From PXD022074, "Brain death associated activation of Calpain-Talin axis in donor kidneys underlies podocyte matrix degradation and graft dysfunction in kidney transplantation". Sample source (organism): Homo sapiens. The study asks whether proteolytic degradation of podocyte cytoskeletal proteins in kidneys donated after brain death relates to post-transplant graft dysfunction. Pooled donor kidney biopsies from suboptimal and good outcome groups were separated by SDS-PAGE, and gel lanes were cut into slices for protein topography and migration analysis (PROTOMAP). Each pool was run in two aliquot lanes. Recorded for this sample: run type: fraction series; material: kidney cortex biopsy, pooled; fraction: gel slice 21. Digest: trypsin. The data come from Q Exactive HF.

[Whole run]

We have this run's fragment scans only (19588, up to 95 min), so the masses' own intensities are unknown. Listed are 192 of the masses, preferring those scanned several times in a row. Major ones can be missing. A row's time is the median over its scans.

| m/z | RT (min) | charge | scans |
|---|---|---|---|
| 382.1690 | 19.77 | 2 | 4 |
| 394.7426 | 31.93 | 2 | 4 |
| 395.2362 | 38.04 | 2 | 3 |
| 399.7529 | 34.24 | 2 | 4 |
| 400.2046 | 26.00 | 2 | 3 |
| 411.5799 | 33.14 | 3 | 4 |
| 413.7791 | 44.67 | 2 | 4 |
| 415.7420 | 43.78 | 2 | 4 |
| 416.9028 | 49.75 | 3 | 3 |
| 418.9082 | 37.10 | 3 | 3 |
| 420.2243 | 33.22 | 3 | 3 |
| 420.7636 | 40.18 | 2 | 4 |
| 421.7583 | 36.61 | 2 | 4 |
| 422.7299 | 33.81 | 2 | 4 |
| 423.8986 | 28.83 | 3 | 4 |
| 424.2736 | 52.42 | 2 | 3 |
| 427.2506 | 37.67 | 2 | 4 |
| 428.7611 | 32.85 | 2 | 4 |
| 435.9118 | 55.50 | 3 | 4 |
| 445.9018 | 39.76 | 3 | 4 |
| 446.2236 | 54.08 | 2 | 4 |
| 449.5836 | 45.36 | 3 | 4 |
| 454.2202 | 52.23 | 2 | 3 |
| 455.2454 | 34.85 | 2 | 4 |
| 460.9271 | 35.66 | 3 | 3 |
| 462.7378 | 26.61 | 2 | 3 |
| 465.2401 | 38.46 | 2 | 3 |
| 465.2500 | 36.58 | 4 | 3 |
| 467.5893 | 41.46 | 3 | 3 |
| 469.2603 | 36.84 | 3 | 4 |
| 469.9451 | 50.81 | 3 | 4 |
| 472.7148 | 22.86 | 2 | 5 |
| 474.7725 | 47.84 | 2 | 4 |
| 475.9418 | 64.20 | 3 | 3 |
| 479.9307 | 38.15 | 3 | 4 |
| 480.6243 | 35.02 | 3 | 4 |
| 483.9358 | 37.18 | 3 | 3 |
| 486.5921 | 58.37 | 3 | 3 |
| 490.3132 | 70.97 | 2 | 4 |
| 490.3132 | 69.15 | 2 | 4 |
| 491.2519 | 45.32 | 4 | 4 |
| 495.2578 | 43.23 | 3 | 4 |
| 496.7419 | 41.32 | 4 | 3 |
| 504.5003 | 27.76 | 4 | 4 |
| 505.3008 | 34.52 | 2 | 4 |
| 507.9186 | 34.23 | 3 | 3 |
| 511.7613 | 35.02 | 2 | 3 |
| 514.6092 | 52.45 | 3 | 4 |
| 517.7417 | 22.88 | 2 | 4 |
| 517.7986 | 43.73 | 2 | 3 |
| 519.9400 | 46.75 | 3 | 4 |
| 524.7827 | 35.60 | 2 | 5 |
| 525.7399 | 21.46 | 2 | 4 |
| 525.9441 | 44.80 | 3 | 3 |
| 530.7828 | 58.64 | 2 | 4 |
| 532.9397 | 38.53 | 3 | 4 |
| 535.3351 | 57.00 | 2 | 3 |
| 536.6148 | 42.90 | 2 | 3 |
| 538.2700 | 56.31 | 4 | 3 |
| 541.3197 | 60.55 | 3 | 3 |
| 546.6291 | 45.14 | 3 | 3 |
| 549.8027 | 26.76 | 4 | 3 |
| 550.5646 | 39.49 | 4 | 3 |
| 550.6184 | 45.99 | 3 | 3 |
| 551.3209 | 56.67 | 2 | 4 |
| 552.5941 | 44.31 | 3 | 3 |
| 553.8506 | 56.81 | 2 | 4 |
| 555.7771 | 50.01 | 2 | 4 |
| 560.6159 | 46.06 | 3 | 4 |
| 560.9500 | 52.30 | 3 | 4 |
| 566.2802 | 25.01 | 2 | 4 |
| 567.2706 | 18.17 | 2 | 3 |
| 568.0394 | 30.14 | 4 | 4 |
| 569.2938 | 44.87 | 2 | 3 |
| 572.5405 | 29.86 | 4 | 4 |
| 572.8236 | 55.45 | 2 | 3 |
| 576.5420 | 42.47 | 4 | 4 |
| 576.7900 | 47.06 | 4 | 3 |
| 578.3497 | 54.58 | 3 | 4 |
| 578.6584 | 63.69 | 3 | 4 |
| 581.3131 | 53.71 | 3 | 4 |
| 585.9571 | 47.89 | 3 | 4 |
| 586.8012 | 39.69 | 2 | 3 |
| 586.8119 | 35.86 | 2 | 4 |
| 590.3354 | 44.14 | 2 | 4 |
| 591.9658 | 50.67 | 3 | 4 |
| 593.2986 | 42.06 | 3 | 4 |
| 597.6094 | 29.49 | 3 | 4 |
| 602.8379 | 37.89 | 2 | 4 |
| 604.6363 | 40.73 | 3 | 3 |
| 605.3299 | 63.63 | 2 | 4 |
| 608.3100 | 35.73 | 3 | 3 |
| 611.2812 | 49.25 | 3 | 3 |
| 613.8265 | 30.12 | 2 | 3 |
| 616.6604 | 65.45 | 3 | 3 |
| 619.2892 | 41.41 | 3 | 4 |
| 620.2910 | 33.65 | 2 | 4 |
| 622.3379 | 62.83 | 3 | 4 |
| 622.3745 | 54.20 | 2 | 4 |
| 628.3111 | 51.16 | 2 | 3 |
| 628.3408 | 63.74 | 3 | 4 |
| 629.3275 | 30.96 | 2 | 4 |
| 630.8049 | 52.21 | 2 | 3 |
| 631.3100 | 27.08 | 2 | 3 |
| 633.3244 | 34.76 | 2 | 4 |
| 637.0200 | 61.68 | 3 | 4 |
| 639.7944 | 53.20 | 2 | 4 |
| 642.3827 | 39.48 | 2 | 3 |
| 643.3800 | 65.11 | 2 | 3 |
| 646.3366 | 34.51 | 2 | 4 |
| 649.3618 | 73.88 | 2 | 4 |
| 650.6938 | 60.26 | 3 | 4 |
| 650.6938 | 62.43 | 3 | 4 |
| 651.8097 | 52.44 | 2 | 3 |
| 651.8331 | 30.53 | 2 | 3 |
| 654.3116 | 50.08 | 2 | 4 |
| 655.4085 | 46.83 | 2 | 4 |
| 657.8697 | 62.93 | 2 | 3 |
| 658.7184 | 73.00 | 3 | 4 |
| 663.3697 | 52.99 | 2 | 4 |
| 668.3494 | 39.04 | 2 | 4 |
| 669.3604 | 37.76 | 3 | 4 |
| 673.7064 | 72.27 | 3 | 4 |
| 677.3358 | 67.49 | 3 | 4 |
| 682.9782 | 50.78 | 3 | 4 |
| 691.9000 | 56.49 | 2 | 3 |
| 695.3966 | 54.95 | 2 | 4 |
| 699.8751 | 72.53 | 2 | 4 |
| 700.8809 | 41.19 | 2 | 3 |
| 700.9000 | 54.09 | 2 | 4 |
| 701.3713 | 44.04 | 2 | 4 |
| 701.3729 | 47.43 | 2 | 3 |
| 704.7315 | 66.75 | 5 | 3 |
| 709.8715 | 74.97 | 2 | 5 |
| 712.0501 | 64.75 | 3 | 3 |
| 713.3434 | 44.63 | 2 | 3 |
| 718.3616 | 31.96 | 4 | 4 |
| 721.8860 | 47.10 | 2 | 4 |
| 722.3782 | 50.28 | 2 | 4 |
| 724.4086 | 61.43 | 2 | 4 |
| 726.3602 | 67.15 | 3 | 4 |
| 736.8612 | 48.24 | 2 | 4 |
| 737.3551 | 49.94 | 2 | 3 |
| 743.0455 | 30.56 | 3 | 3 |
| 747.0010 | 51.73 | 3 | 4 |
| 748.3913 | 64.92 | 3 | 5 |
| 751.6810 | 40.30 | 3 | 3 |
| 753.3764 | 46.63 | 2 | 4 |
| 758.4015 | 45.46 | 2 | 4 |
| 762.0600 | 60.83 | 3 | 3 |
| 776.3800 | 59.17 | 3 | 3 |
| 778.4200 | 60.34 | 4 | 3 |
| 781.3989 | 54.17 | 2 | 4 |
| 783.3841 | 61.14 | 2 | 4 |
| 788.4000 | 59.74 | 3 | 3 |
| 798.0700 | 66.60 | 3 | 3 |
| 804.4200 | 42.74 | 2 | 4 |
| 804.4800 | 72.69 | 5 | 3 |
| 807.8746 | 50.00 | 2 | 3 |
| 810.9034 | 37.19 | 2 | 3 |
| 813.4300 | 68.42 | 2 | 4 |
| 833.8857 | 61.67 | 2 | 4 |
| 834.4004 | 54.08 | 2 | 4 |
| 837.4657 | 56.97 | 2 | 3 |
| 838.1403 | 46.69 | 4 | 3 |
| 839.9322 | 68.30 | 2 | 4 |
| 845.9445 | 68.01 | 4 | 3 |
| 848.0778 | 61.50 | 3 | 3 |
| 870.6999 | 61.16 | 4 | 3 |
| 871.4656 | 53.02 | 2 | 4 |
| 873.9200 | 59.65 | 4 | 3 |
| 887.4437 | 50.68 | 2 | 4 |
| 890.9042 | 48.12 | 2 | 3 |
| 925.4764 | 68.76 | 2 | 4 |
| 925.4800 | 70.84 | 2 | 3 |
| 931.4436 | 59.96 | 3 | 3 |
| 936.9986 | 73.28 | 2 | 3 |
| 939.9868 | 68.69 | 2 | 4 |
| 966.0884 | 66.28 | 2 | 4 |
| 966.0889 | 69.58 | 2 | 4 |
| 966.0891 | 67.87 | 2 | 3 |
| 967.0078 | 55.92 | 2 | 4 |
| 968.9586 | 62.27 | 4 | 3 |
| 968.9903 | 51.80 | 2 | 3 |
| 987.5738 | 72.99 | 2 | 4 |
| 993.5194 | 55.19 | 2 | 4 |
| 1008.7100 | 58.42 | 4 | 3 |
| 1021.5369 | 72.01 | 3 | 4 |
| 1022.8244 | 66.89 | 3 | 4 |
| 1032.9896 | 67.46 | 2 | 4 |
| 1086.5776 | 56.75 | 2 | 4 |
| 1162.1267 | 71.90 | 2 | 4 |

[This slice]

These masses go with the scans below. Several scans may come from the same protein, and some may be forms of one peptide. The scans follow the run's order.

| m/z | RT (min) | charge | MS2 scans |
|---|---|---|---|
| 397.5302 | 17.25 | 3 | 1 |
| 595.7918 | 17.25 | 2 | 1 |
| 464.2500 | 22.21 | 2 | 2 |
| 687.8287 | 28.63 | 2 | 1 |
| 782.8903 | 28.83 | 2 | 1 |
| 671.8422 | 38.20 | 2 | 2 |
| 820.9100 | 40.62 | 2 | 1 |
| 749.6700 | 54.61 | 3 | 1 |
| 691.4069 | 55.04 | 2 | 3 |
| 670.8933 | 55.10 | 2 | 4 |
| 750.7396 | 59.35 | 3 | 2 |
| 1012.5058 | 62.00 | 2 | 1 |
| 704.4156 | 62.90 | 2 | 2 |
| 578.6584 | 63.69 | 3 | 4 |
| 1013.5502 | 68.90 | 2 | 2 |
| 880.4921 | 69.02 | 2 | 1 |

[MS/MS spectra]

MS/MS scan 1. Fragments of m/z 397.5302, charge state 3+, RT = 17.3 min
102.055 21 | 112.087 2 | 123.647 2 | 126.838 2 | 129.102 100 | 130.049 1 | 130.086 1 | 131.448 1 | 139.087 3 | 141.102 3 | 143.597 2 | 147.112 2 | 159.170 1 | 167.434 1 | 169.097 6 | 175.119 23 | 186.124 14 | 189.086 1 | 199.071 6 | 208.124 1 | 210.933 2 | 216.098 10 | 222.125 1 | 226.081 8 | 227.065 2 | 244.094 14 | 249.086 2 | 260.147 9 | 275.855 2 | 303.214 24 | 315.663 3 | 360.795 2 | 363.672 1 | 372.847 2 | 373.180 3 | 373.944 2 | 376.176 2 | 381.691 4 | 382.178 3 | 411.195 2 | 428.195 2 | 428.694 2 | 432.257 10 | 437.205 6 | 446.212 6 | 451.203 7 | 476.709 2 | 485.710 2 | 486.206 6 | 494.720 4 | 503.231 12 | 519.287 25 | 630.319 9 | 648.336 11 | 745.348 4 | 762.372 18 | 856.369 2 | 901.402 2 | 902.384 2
Identified fragments: {"175.119": "y1", "303.214": "y2", "432.257": "y3", "519.287": "y4", "260.147": "y4^2", "648.336": "y5", "762.372": "y6", "381.691": "y6^2", "446.212": "y7^2", "503.231": "y8^2", "186.124": "b2", "143.597": "y2-NH3^2", "630.319": "y5-H2O", "315.663": "y5-H2O^2", "745.348": "y6-NH3", "373.180": "y6-NH3^2", "437.205": "y7-H2O^2", "494.720": "y8-NH3^2", "169.097": "b2-NH3", "411.195": "b4-H2O", "216.098": "int NE-CO", "226.081": "int NE-H2O", "244.094": "int NE", "102.055": "imm(E)", "112.087": "imm(R-NH3)"}
Candidates, best first:
1) GKNENESEKR (0.99)

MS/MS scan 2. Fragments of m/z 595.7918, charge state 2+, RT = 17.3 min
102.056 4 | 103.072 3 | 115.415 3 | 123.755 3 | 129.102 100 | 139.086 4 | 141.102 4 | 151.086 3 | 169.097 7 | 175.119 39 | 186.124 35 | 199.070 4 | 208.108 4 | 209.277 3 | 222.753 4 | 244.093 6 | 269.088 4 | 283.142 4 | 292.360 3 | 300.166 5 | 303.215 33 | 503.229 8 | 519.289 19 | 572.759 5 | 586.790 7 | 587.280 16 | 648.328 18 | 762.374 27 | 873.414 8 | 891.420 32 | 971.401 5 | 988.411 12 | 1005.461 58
Same neutral mass as scan 1, at another charge and at about the same time. Recurring here: that scan's b2, y1, y2, y4, y5, y6 and y8^2.
Identified fragments: {"175.119": "y1", "303.215": "y2", "519.289": "y4", "648.328": "y5", "762.374": "y6", "891.420": "y7", "1005.461": "y8", "503.229": "y8^2", "186.124": "b2", "300.166": "b3", "873.414": "y7-H2O", "169.097": "b2-NH3", "283.142": "b3-NH3", "586.790": "parent-H2O^2", "587.280": "parent-NH3^2", "244.093": "int NE", "102.056": "imm(E)"}
Candidates, best first:
1) GKNENESEKR (0.99)

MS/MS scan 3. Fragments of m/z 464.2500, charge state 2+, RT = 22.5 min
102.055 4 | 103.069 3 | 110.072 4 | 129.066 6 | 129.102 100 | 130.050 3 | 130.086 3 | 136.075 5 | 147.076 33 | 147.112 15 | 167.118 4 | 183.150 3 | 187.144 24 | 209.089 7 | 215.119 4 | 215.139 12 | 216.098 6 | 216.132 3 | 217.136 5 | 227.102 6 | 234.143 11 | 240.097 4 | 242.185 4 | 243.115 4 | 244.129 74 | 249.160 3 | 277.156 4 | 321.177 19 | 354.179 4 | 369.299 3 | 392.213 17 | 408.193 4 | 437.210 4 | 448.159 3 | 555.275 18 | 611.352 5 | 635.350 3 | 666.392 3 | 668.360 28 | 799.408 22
Identified fragments: {"147.112": "y1", "234.143": "y2", "321.177": "y3", "392.213": "y4", "555.275": "y5", "668.360": "y6", "799.408": "y7", "129.102": "y1-H2O", "130.086": "y1-NH3", "216.132": "y2-H2O", "243.115": "b2-NH3", "408.193": "int MIY", "136.075": "imm(Y)"}
Candidates, best first:
1) KMIYASSK (0.99)

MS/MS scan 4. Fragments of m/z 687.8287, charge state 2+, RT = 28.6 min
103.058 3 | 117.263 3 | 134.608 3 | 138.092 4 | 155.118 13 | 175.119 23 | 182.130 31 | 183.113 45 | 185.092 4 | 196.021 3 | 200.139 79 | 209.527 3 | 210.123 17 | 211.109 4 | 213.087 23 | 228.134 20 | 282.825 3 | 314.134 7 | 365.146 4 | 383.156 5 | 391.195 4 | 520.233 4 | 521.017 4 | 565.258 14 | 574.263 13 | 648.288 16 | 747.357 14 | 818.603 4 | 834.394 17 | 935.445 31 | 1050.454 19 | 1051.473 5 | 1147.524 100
Identified fragments: {"175.119": "y1", "391.195": "y3", "520.233": "y4", "648.288": "y5", "747.357": "y6", "834.394": "y7", "935.445": "y8", "1050.454": "y9", "1147.524": "y10", "574.263": "y10^2", "228.134": "b2", "565.258": "y10-H2O^2", "210.123": "b2-H2O", "211.109": "b2-NH3", "200.139": "a2", "185.092": "int PD-CO", "213.087": "int PD", "314.134": "int PDT"}
Candidates, best first:
1) QVPDTSVQETDR (0.99)

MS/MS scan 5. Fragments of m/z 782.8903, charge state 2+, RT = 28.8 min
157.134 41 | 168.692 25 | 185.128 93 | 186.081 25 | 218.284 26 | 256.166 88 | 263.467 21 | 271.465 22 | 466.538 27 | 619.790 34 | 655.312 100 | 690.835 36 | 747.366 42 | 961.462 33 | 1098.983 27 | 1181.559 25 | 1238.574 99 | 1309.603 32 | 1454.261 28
Identified fragments: {"747.366": "y6", "961.462": "y8", "1181.559": "y10", "1238.574": "y11", "619.790": "y11^2", "1309.603": "y12", "655.312": "y12^2", "690.835": "y13^2", "185.128": "b2", "256.166": "b3", "157.134": "a2"}
Candidates, best first:
1) ALAAGGYDVEKNNSR (0.90)

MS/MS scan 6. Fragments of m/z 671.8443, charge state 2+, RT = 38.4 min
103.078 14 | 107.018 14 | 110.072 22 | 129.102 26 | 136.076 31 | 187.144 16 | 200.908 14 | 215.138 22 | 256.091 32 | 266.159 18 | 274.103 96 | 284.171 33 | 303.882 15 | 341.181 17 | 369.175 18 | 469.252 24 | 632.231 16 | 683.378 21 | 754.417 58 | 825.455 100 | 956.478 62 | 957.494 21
Identified fragments: {"284.171": "y2", "469.252": "y4", "683.378": "y6", "754.417": "y7", "825.455": "y8", "274.103": "b3", "129.102": "y1-H2O", "266.159": "y2-H2O", "256.091": "b3-H2O", "369.175": "b4-H2O", "187.144": "int TL-CO", "215.138": "int TL", "110.072": "imm(H)"}
Candidates, best first:
1) GDTLMAATLGQHK (0.99)

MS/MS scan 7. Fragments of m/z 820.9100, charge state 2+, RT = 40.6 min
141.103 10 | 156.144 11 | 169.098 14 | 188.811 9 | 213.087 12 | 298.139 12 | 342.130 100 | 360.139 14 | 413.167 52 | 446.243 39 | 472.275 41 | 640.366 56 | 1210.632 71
Identified fragments: {"472.275": "y4", "640.366": "y6", "1210.632": "y12", "360.139": "b3", "342.130": "b3-H2O", "413.167": "b4-H2O", "141.103": "int AP-CO", "169.098": "int AP", "298.139": "int PAE"}
Candidates, best first:
1) (+42.01)-SETAPAETATPAPVEK (0.85)

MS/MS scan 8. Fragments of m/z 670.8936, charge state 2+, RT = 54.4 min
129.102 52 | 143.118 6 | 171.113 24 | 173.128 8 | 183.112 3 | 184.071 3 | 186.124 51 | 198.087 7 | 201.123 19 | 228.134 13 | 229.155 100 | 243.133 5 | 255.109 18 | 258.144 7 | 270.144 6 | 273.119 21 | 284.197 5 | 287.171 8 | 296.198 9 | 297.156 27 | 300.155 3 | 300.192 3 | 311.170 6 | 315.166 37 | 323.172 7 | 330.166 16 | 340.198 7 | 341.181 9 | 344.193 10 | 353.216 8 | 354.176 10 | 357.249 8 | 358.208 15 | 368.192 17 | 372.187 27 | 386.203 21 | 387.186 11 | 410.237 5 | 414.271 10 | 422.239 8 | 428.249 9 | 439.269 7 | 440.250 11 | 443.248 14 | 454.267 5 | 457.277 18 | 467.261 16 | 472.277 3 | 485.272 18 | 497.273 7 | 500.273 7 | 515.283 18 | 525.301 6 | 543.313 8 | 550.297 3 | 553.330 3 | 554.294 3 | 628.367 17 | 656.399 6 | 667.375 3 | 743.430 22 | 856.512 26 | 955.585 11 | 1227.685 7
Identified fragments: {"229.155": "y2", "357.249": "y3", "414.271": "y4", "543.313": "y5", "656.399": "y6", "743.430": "y7", "856.512": "y8", "955.585": "y9", "1227.685": "y13", "171.113": "b2", "228.134": "b3", "315.166": "b4", "386.203": "b5", "485.272": "b6", "525.301": "y5-H2O", "297.156": "b4-H2O", "368.192": "b5-H2O", "467.261": "b6-H2O", "667.375": "b8-H2O", "143.118": "a2", "287.171": "a4", "358.208": "a5", "457.277": "a6", "173.128": "int IS-CO", "183.112": "int IS-H2O", "186.124": "int GK", "201.123": "int IS", "243.133": "int LE", "258.144": "int SAV", "273.119": "int GGSA", "284.197": "int AVI", "300.155": "int LEG", "300.192": "int VIS", "330.166": "int SLE", "387.186": "int SLEG", "428.249": "int LEGK", "443.248": "int ISLE"}
Candidates, best first:
1) LGGSAVISLEGKPL (0.99)

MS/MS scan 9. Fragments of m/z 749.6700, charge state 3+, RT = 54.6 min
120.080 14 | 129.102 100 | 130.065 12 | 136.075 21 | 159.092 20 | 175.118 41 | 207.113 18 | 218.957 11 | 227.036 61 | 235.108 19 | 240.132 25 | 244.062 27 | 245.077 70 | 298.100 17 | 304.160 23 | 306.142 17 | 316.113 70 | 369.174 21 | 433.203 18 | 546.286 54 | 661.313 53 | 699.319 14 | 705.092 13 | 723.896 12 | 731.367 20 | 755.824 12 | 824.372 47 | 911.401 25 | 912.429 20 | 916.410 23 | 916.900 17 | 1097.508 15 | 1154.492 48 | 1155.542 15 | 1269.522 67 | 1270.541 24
Identified fragments: {"175.118": "y1", "304.160": "y2", "433.203": "y3", "546.286": "y4", "661.313": "y5", "824.372": "y6", "911.401": "y7", "1154.492": "y9", "1269.522": "y10", "699.319": "y11^2", "916.410": "y15^2", "245.077": "b2", "316.113": "b3", "298.100": "b3-H2O", "207.113": "int SF-CO", "235.108": "int SF", "306.142": "int SFA", "120.080": "imm(F)", "136.075": "imm(Y)", "159.092": "imm(W)"}
Candidates, best first:
1) EDAVSFAEKN(+0.98)GWSYDIEER isolated at M+1 (0.90)

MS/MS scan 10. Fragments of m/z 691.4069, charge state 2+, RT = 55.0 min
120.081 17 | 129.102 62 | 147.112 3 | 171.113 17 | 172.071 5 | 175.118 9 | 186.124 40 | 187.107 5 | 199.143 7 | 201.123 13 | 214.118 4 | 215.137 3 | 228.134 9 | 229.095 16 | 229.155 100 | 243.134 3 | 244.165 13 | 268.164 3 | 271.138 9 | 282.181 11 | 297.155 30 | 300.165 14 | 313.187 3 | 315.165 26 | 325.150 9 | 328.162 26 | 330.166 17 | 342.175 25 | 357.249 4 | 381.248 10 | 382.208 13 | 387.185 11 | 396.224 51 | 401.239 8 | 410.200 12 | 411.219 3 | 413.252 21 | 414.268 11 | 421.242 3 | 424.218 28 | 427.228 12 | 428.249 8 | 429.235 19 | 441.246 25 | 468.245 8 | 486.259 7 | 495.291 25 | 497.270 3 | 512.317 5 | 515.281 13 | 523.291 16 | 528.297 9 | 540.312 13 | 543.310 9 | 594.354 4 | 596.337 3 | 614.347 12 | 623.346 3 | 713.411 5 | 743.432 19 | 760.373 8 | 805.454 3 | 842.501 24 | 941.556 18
Identified fragments: {"229.155": "y2", "357.249": "y3", "414.268": "y4", "543.310": "y5", "743.432": "y7", "842.501": "y8", "941.556": "y9", "171.113": "b2", "228.134": "b3", "342.175": "b4", "441.246": "b5", "540.312": "b6", "512.317": "y10-NH3^2", "325.150": "b4-NH3", "424.218": "b5-NH3", "523.291": "b6-NH3", "413.252": "a5", "229.095": "int GGN", "271.138": "int GNV", "297.155": "int EGK-H2O", "313.187": "int NVV", "315.165": "int EGK", "328.162": "int GGNV", "330.166": "int SLE", "387.185": "int SLEG", "428.249": "int LEGK", "429.235": "int VSLE"}
Candidates, best first:
1) LGGNVVVSLEGKPL (0.99)

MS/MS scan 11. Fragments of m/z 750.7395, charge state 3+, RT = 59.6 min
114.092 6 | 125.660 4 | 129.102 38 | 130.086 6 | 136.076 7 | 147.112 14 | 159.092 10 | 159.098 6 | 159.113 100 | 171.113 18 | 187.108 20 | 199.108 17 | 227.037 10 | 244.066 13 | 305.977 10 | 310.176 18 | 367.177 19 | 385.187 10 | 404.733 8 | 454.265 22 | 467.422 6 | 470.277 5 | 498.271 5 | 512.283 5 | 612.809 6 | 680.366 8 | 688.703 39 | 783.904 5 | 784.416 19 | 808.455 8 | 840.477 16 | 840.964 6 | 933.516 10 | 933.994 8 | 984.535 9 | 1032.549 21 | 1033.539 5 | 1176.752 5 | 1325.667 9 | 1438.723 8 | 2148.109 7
Identified fragments: {"147.112": "y1", "310.176": "y2", "680.366": "y5", "808.455": "y6", "404.733": "y6^2", "454.265": "y7^2", "612.809": "y10^2", "1325.667": "y11", "1438.723": "y12", "840.477": "y14^2", "933.516": "y15^2", "1032.549": "y17^2", "688.703": "y17^3", "187.108": "b2", "129.102": "y1-H2O", "130.086": "y1-NH3", "159.113": "a2", "171.113": "int PT-CO", "199.108": "int PT", "367.177": "int PTW-H2O", "385.187": "int PTW", "498.271": "int PTWL", "136.076": "imm(Y)", "159.092": "imm(W)"}
Candidates, best first:
1) SVPTWLKLTSDDVKEQIYK (0.99)

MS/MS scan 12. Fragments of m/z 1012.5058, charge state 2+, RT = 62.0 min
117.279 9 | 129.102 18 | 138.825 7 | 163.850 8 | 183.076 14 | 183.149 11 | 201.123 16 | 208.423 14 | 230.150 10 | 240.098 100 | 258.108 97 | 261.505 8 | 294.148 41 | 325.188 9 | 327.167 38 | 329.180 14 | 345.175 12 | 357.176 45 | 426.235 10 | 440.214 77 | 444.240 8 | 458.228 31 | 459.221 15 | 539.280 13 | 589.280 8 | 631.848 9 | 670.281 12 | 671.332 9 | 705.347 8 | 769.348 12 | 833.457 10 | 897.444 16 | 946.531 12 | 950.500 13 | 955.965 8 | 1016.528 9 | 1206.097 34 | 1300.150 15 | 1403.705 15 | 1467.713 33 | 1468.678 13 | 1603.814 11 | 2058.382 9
Identified fragments: {"294.148": "y2", "670.281": "y5", "769.348": "y6", "897.444": "y7", "1467.713": "y12", "955.965": "y17^2", "258.108": "b3", "357.176": "b4", "458.228": "b5", "671.332": "b7", "129.102": "y1-H2O", "230.150": "y2-CH4SO", "345.175": "y3-CH4SO", "459.221": "y4-CH4SO", "946.531": "y8-CH4SO", "1403.705": "y12-CH4SO", "183.076": "b2-H2O", "240.098": "b3-H2O", "440.214": "b5-H2O", "539.280": "b6-H2O", "329.180": "a4", "201.123": "int VT"}
Candidates, best first:
1) (+42.01)-ASGVTVNDEVIKVFNDM(+15.99)K (0.99)

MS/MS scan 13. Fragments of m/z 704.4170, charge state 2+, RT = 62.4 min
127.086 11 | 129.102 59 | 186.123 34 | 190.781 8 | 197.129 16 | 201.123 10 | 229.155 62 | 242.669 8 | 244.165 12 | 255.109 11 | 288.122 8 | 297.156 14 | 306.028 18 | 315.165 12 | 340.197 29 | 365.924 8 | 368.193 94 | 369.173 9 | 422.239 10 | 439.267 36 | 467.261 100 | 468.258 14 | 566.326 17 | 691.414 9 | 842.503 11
Identified fragments: {"229.155": "y2", "842.503": "y8", "197.129": "b2", "368.193": "b4", "467.261": "b5", "566.326": "b6", "340.197": "a4", "439.267": "a5", "186.123": "int GK", "201.123": "int SL", "297.156": "int EGK-H2O", "315.165": "int EGK"}
Candidates, best first:
1) (+26.02)-LGGNVVVSLEGKPL (0.40)

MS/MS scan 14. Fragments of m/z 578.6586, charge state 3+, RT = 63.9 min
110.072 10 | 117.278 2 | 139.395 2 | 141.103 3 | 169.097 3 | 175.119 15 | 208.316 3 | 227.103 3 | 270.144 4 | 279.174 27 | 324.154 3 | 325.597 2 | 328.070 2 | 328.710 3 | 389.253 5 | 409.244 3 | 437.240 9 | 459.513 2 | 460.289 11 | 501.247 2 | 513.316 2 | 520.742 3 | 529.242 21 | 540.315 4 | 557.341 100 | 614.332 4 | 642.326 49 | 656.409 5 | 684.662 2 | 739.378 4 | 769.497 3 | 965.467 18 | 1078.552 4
Identified fragments: {"175.119": "y1", "389.253": "y3", "460.289": "y4", "557.341": "y5", "279.174": "y5^2", "656.409": "y6", "328.710": "y6^2", "769.497": "y7", "529.242": "b4", "642.326": "b5", "739.378": "b6", "965.467": "b8", "1078.552": "b9", "540.315": "y5-NH3", "501.247": "a4", "614.332": "a5", "141.103": "int PA-CO", "169.097": "int PA", "227.103": "int PE", "270.144": "int PAT", "324.154": "int PPE", "437.240": "int LPPE", "110.072": "imm(H)"}
Candidates, best first:
1) DYLHLPPEIVPATLR (0.99)

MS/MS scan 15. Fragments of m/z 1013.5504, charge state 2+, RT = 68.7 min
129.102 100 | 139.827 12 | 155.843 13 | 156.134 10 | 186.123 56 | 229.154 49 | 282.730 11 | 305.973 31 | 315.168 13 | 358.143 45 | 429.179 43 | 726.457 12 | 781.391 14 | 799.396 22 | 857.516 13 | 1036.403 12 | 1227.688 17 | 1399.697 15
Identified fragments: {"229.154": "y2", "1227.688": "y13", "358.143": "b3", "429.179": "b4", "799.396": "b7", "781.391": "b7-H2O", "315.168": "int EGK"}
Candidates, best first:
1) C(+39.99)TLAEKLGGSAVISLEGKPL (0.40)

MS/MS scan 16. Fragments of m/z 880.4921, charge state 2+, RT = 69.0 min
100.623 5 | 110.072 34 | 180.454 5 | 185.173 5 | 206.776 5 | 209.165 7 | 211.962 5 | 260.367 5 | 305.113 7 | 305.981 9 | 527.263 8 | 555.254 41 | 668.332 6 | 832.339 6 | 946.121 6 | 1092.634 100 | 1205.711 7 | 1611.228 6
Identified fragments: {"1092.634": "y10", "1205.711": "y11", "305.113": "b2", "555.254": "b4", "668.332": "b5", "110.072": "imm(H)"}
Candidates, best first:
1) (+26.02)-DYLHLPPEIVPATLR (0.35)

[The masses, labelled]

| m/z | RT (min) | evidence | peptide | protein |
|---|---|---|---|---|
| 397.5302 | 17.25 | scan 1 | GKNENESEKR | EIF1AX (or a close relative) |
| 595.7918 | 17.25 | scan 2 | GKNENESEKR | EIF1AX (or a close relative) |
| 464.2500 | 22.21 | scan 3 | KMIYASSK | CFL1 (or a close relative) |
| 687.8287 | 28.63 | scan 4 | QVPDTSVQETDR | EMC4 |
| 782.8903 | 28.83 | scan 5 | ALAAGGYDVEKNNSR | H1-5 |
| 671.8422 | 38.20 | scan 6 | GDTLMAATLGQHK | GALNS |
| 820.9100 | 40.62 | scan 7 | (+42.01)-SETAPAETATPAPVEK | H1-5 |
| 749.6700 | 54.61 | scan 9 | EDAVSFAEKN(+0.98)GWSYDIEER isolated at M+1 | NDUFS4 |
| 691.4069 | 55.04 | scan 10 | LGGNVVVSLEGKPL | CFL2 |
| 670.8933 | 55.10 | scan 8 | LGGSAVISLEGKPL | CFL1 |
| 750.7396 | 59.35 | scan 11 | SVPTWLKLTSDDVKEQIYK | RPS13 |
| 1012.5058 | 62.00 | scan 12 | (+42.01)-ASGVTVNDEVIKVFNDM(+15.99)K | CFL2 |
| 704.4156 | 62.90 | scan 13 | (+26.02)-LGGNVVVSLEGKPL (only a guess) | CFL2, if the peptide is right |
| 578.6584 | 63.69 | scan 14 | DYLHLPPEIVPATLR | RPS10 |
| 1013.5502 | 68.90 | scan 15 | C(+39.99)TLAEKLGGSAVISLEGKPL (only a guess) | CFL1, if the peptide is right |
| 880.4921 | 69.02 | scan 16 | (+26.02)-DYLHLPPEIVPATLR (only a guess) | RPS10, if the peptide is right |

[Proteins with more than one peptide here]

- Scans 3 and 8: 2 peptides of Cofilin-1 (CFL1, P23528). These scans cover residues 114-121 and 153-166 of its 166 residues. 1 of the peptides could also come from a close relative. Scan 15 may belong here too.
- Scans 5 and 7: 2 peptides of Histone H1.5 (H1-5, P16401). These scans cover residues 2-17 and 68-82 of its 226 residues.
- Scans 10 and 12: 2 peptides of Cofilin-2 (CFL2, Q9Y281). These scans cover residues 2-19 and 153-166 of its 166 residues. Scan 13 may belong here too.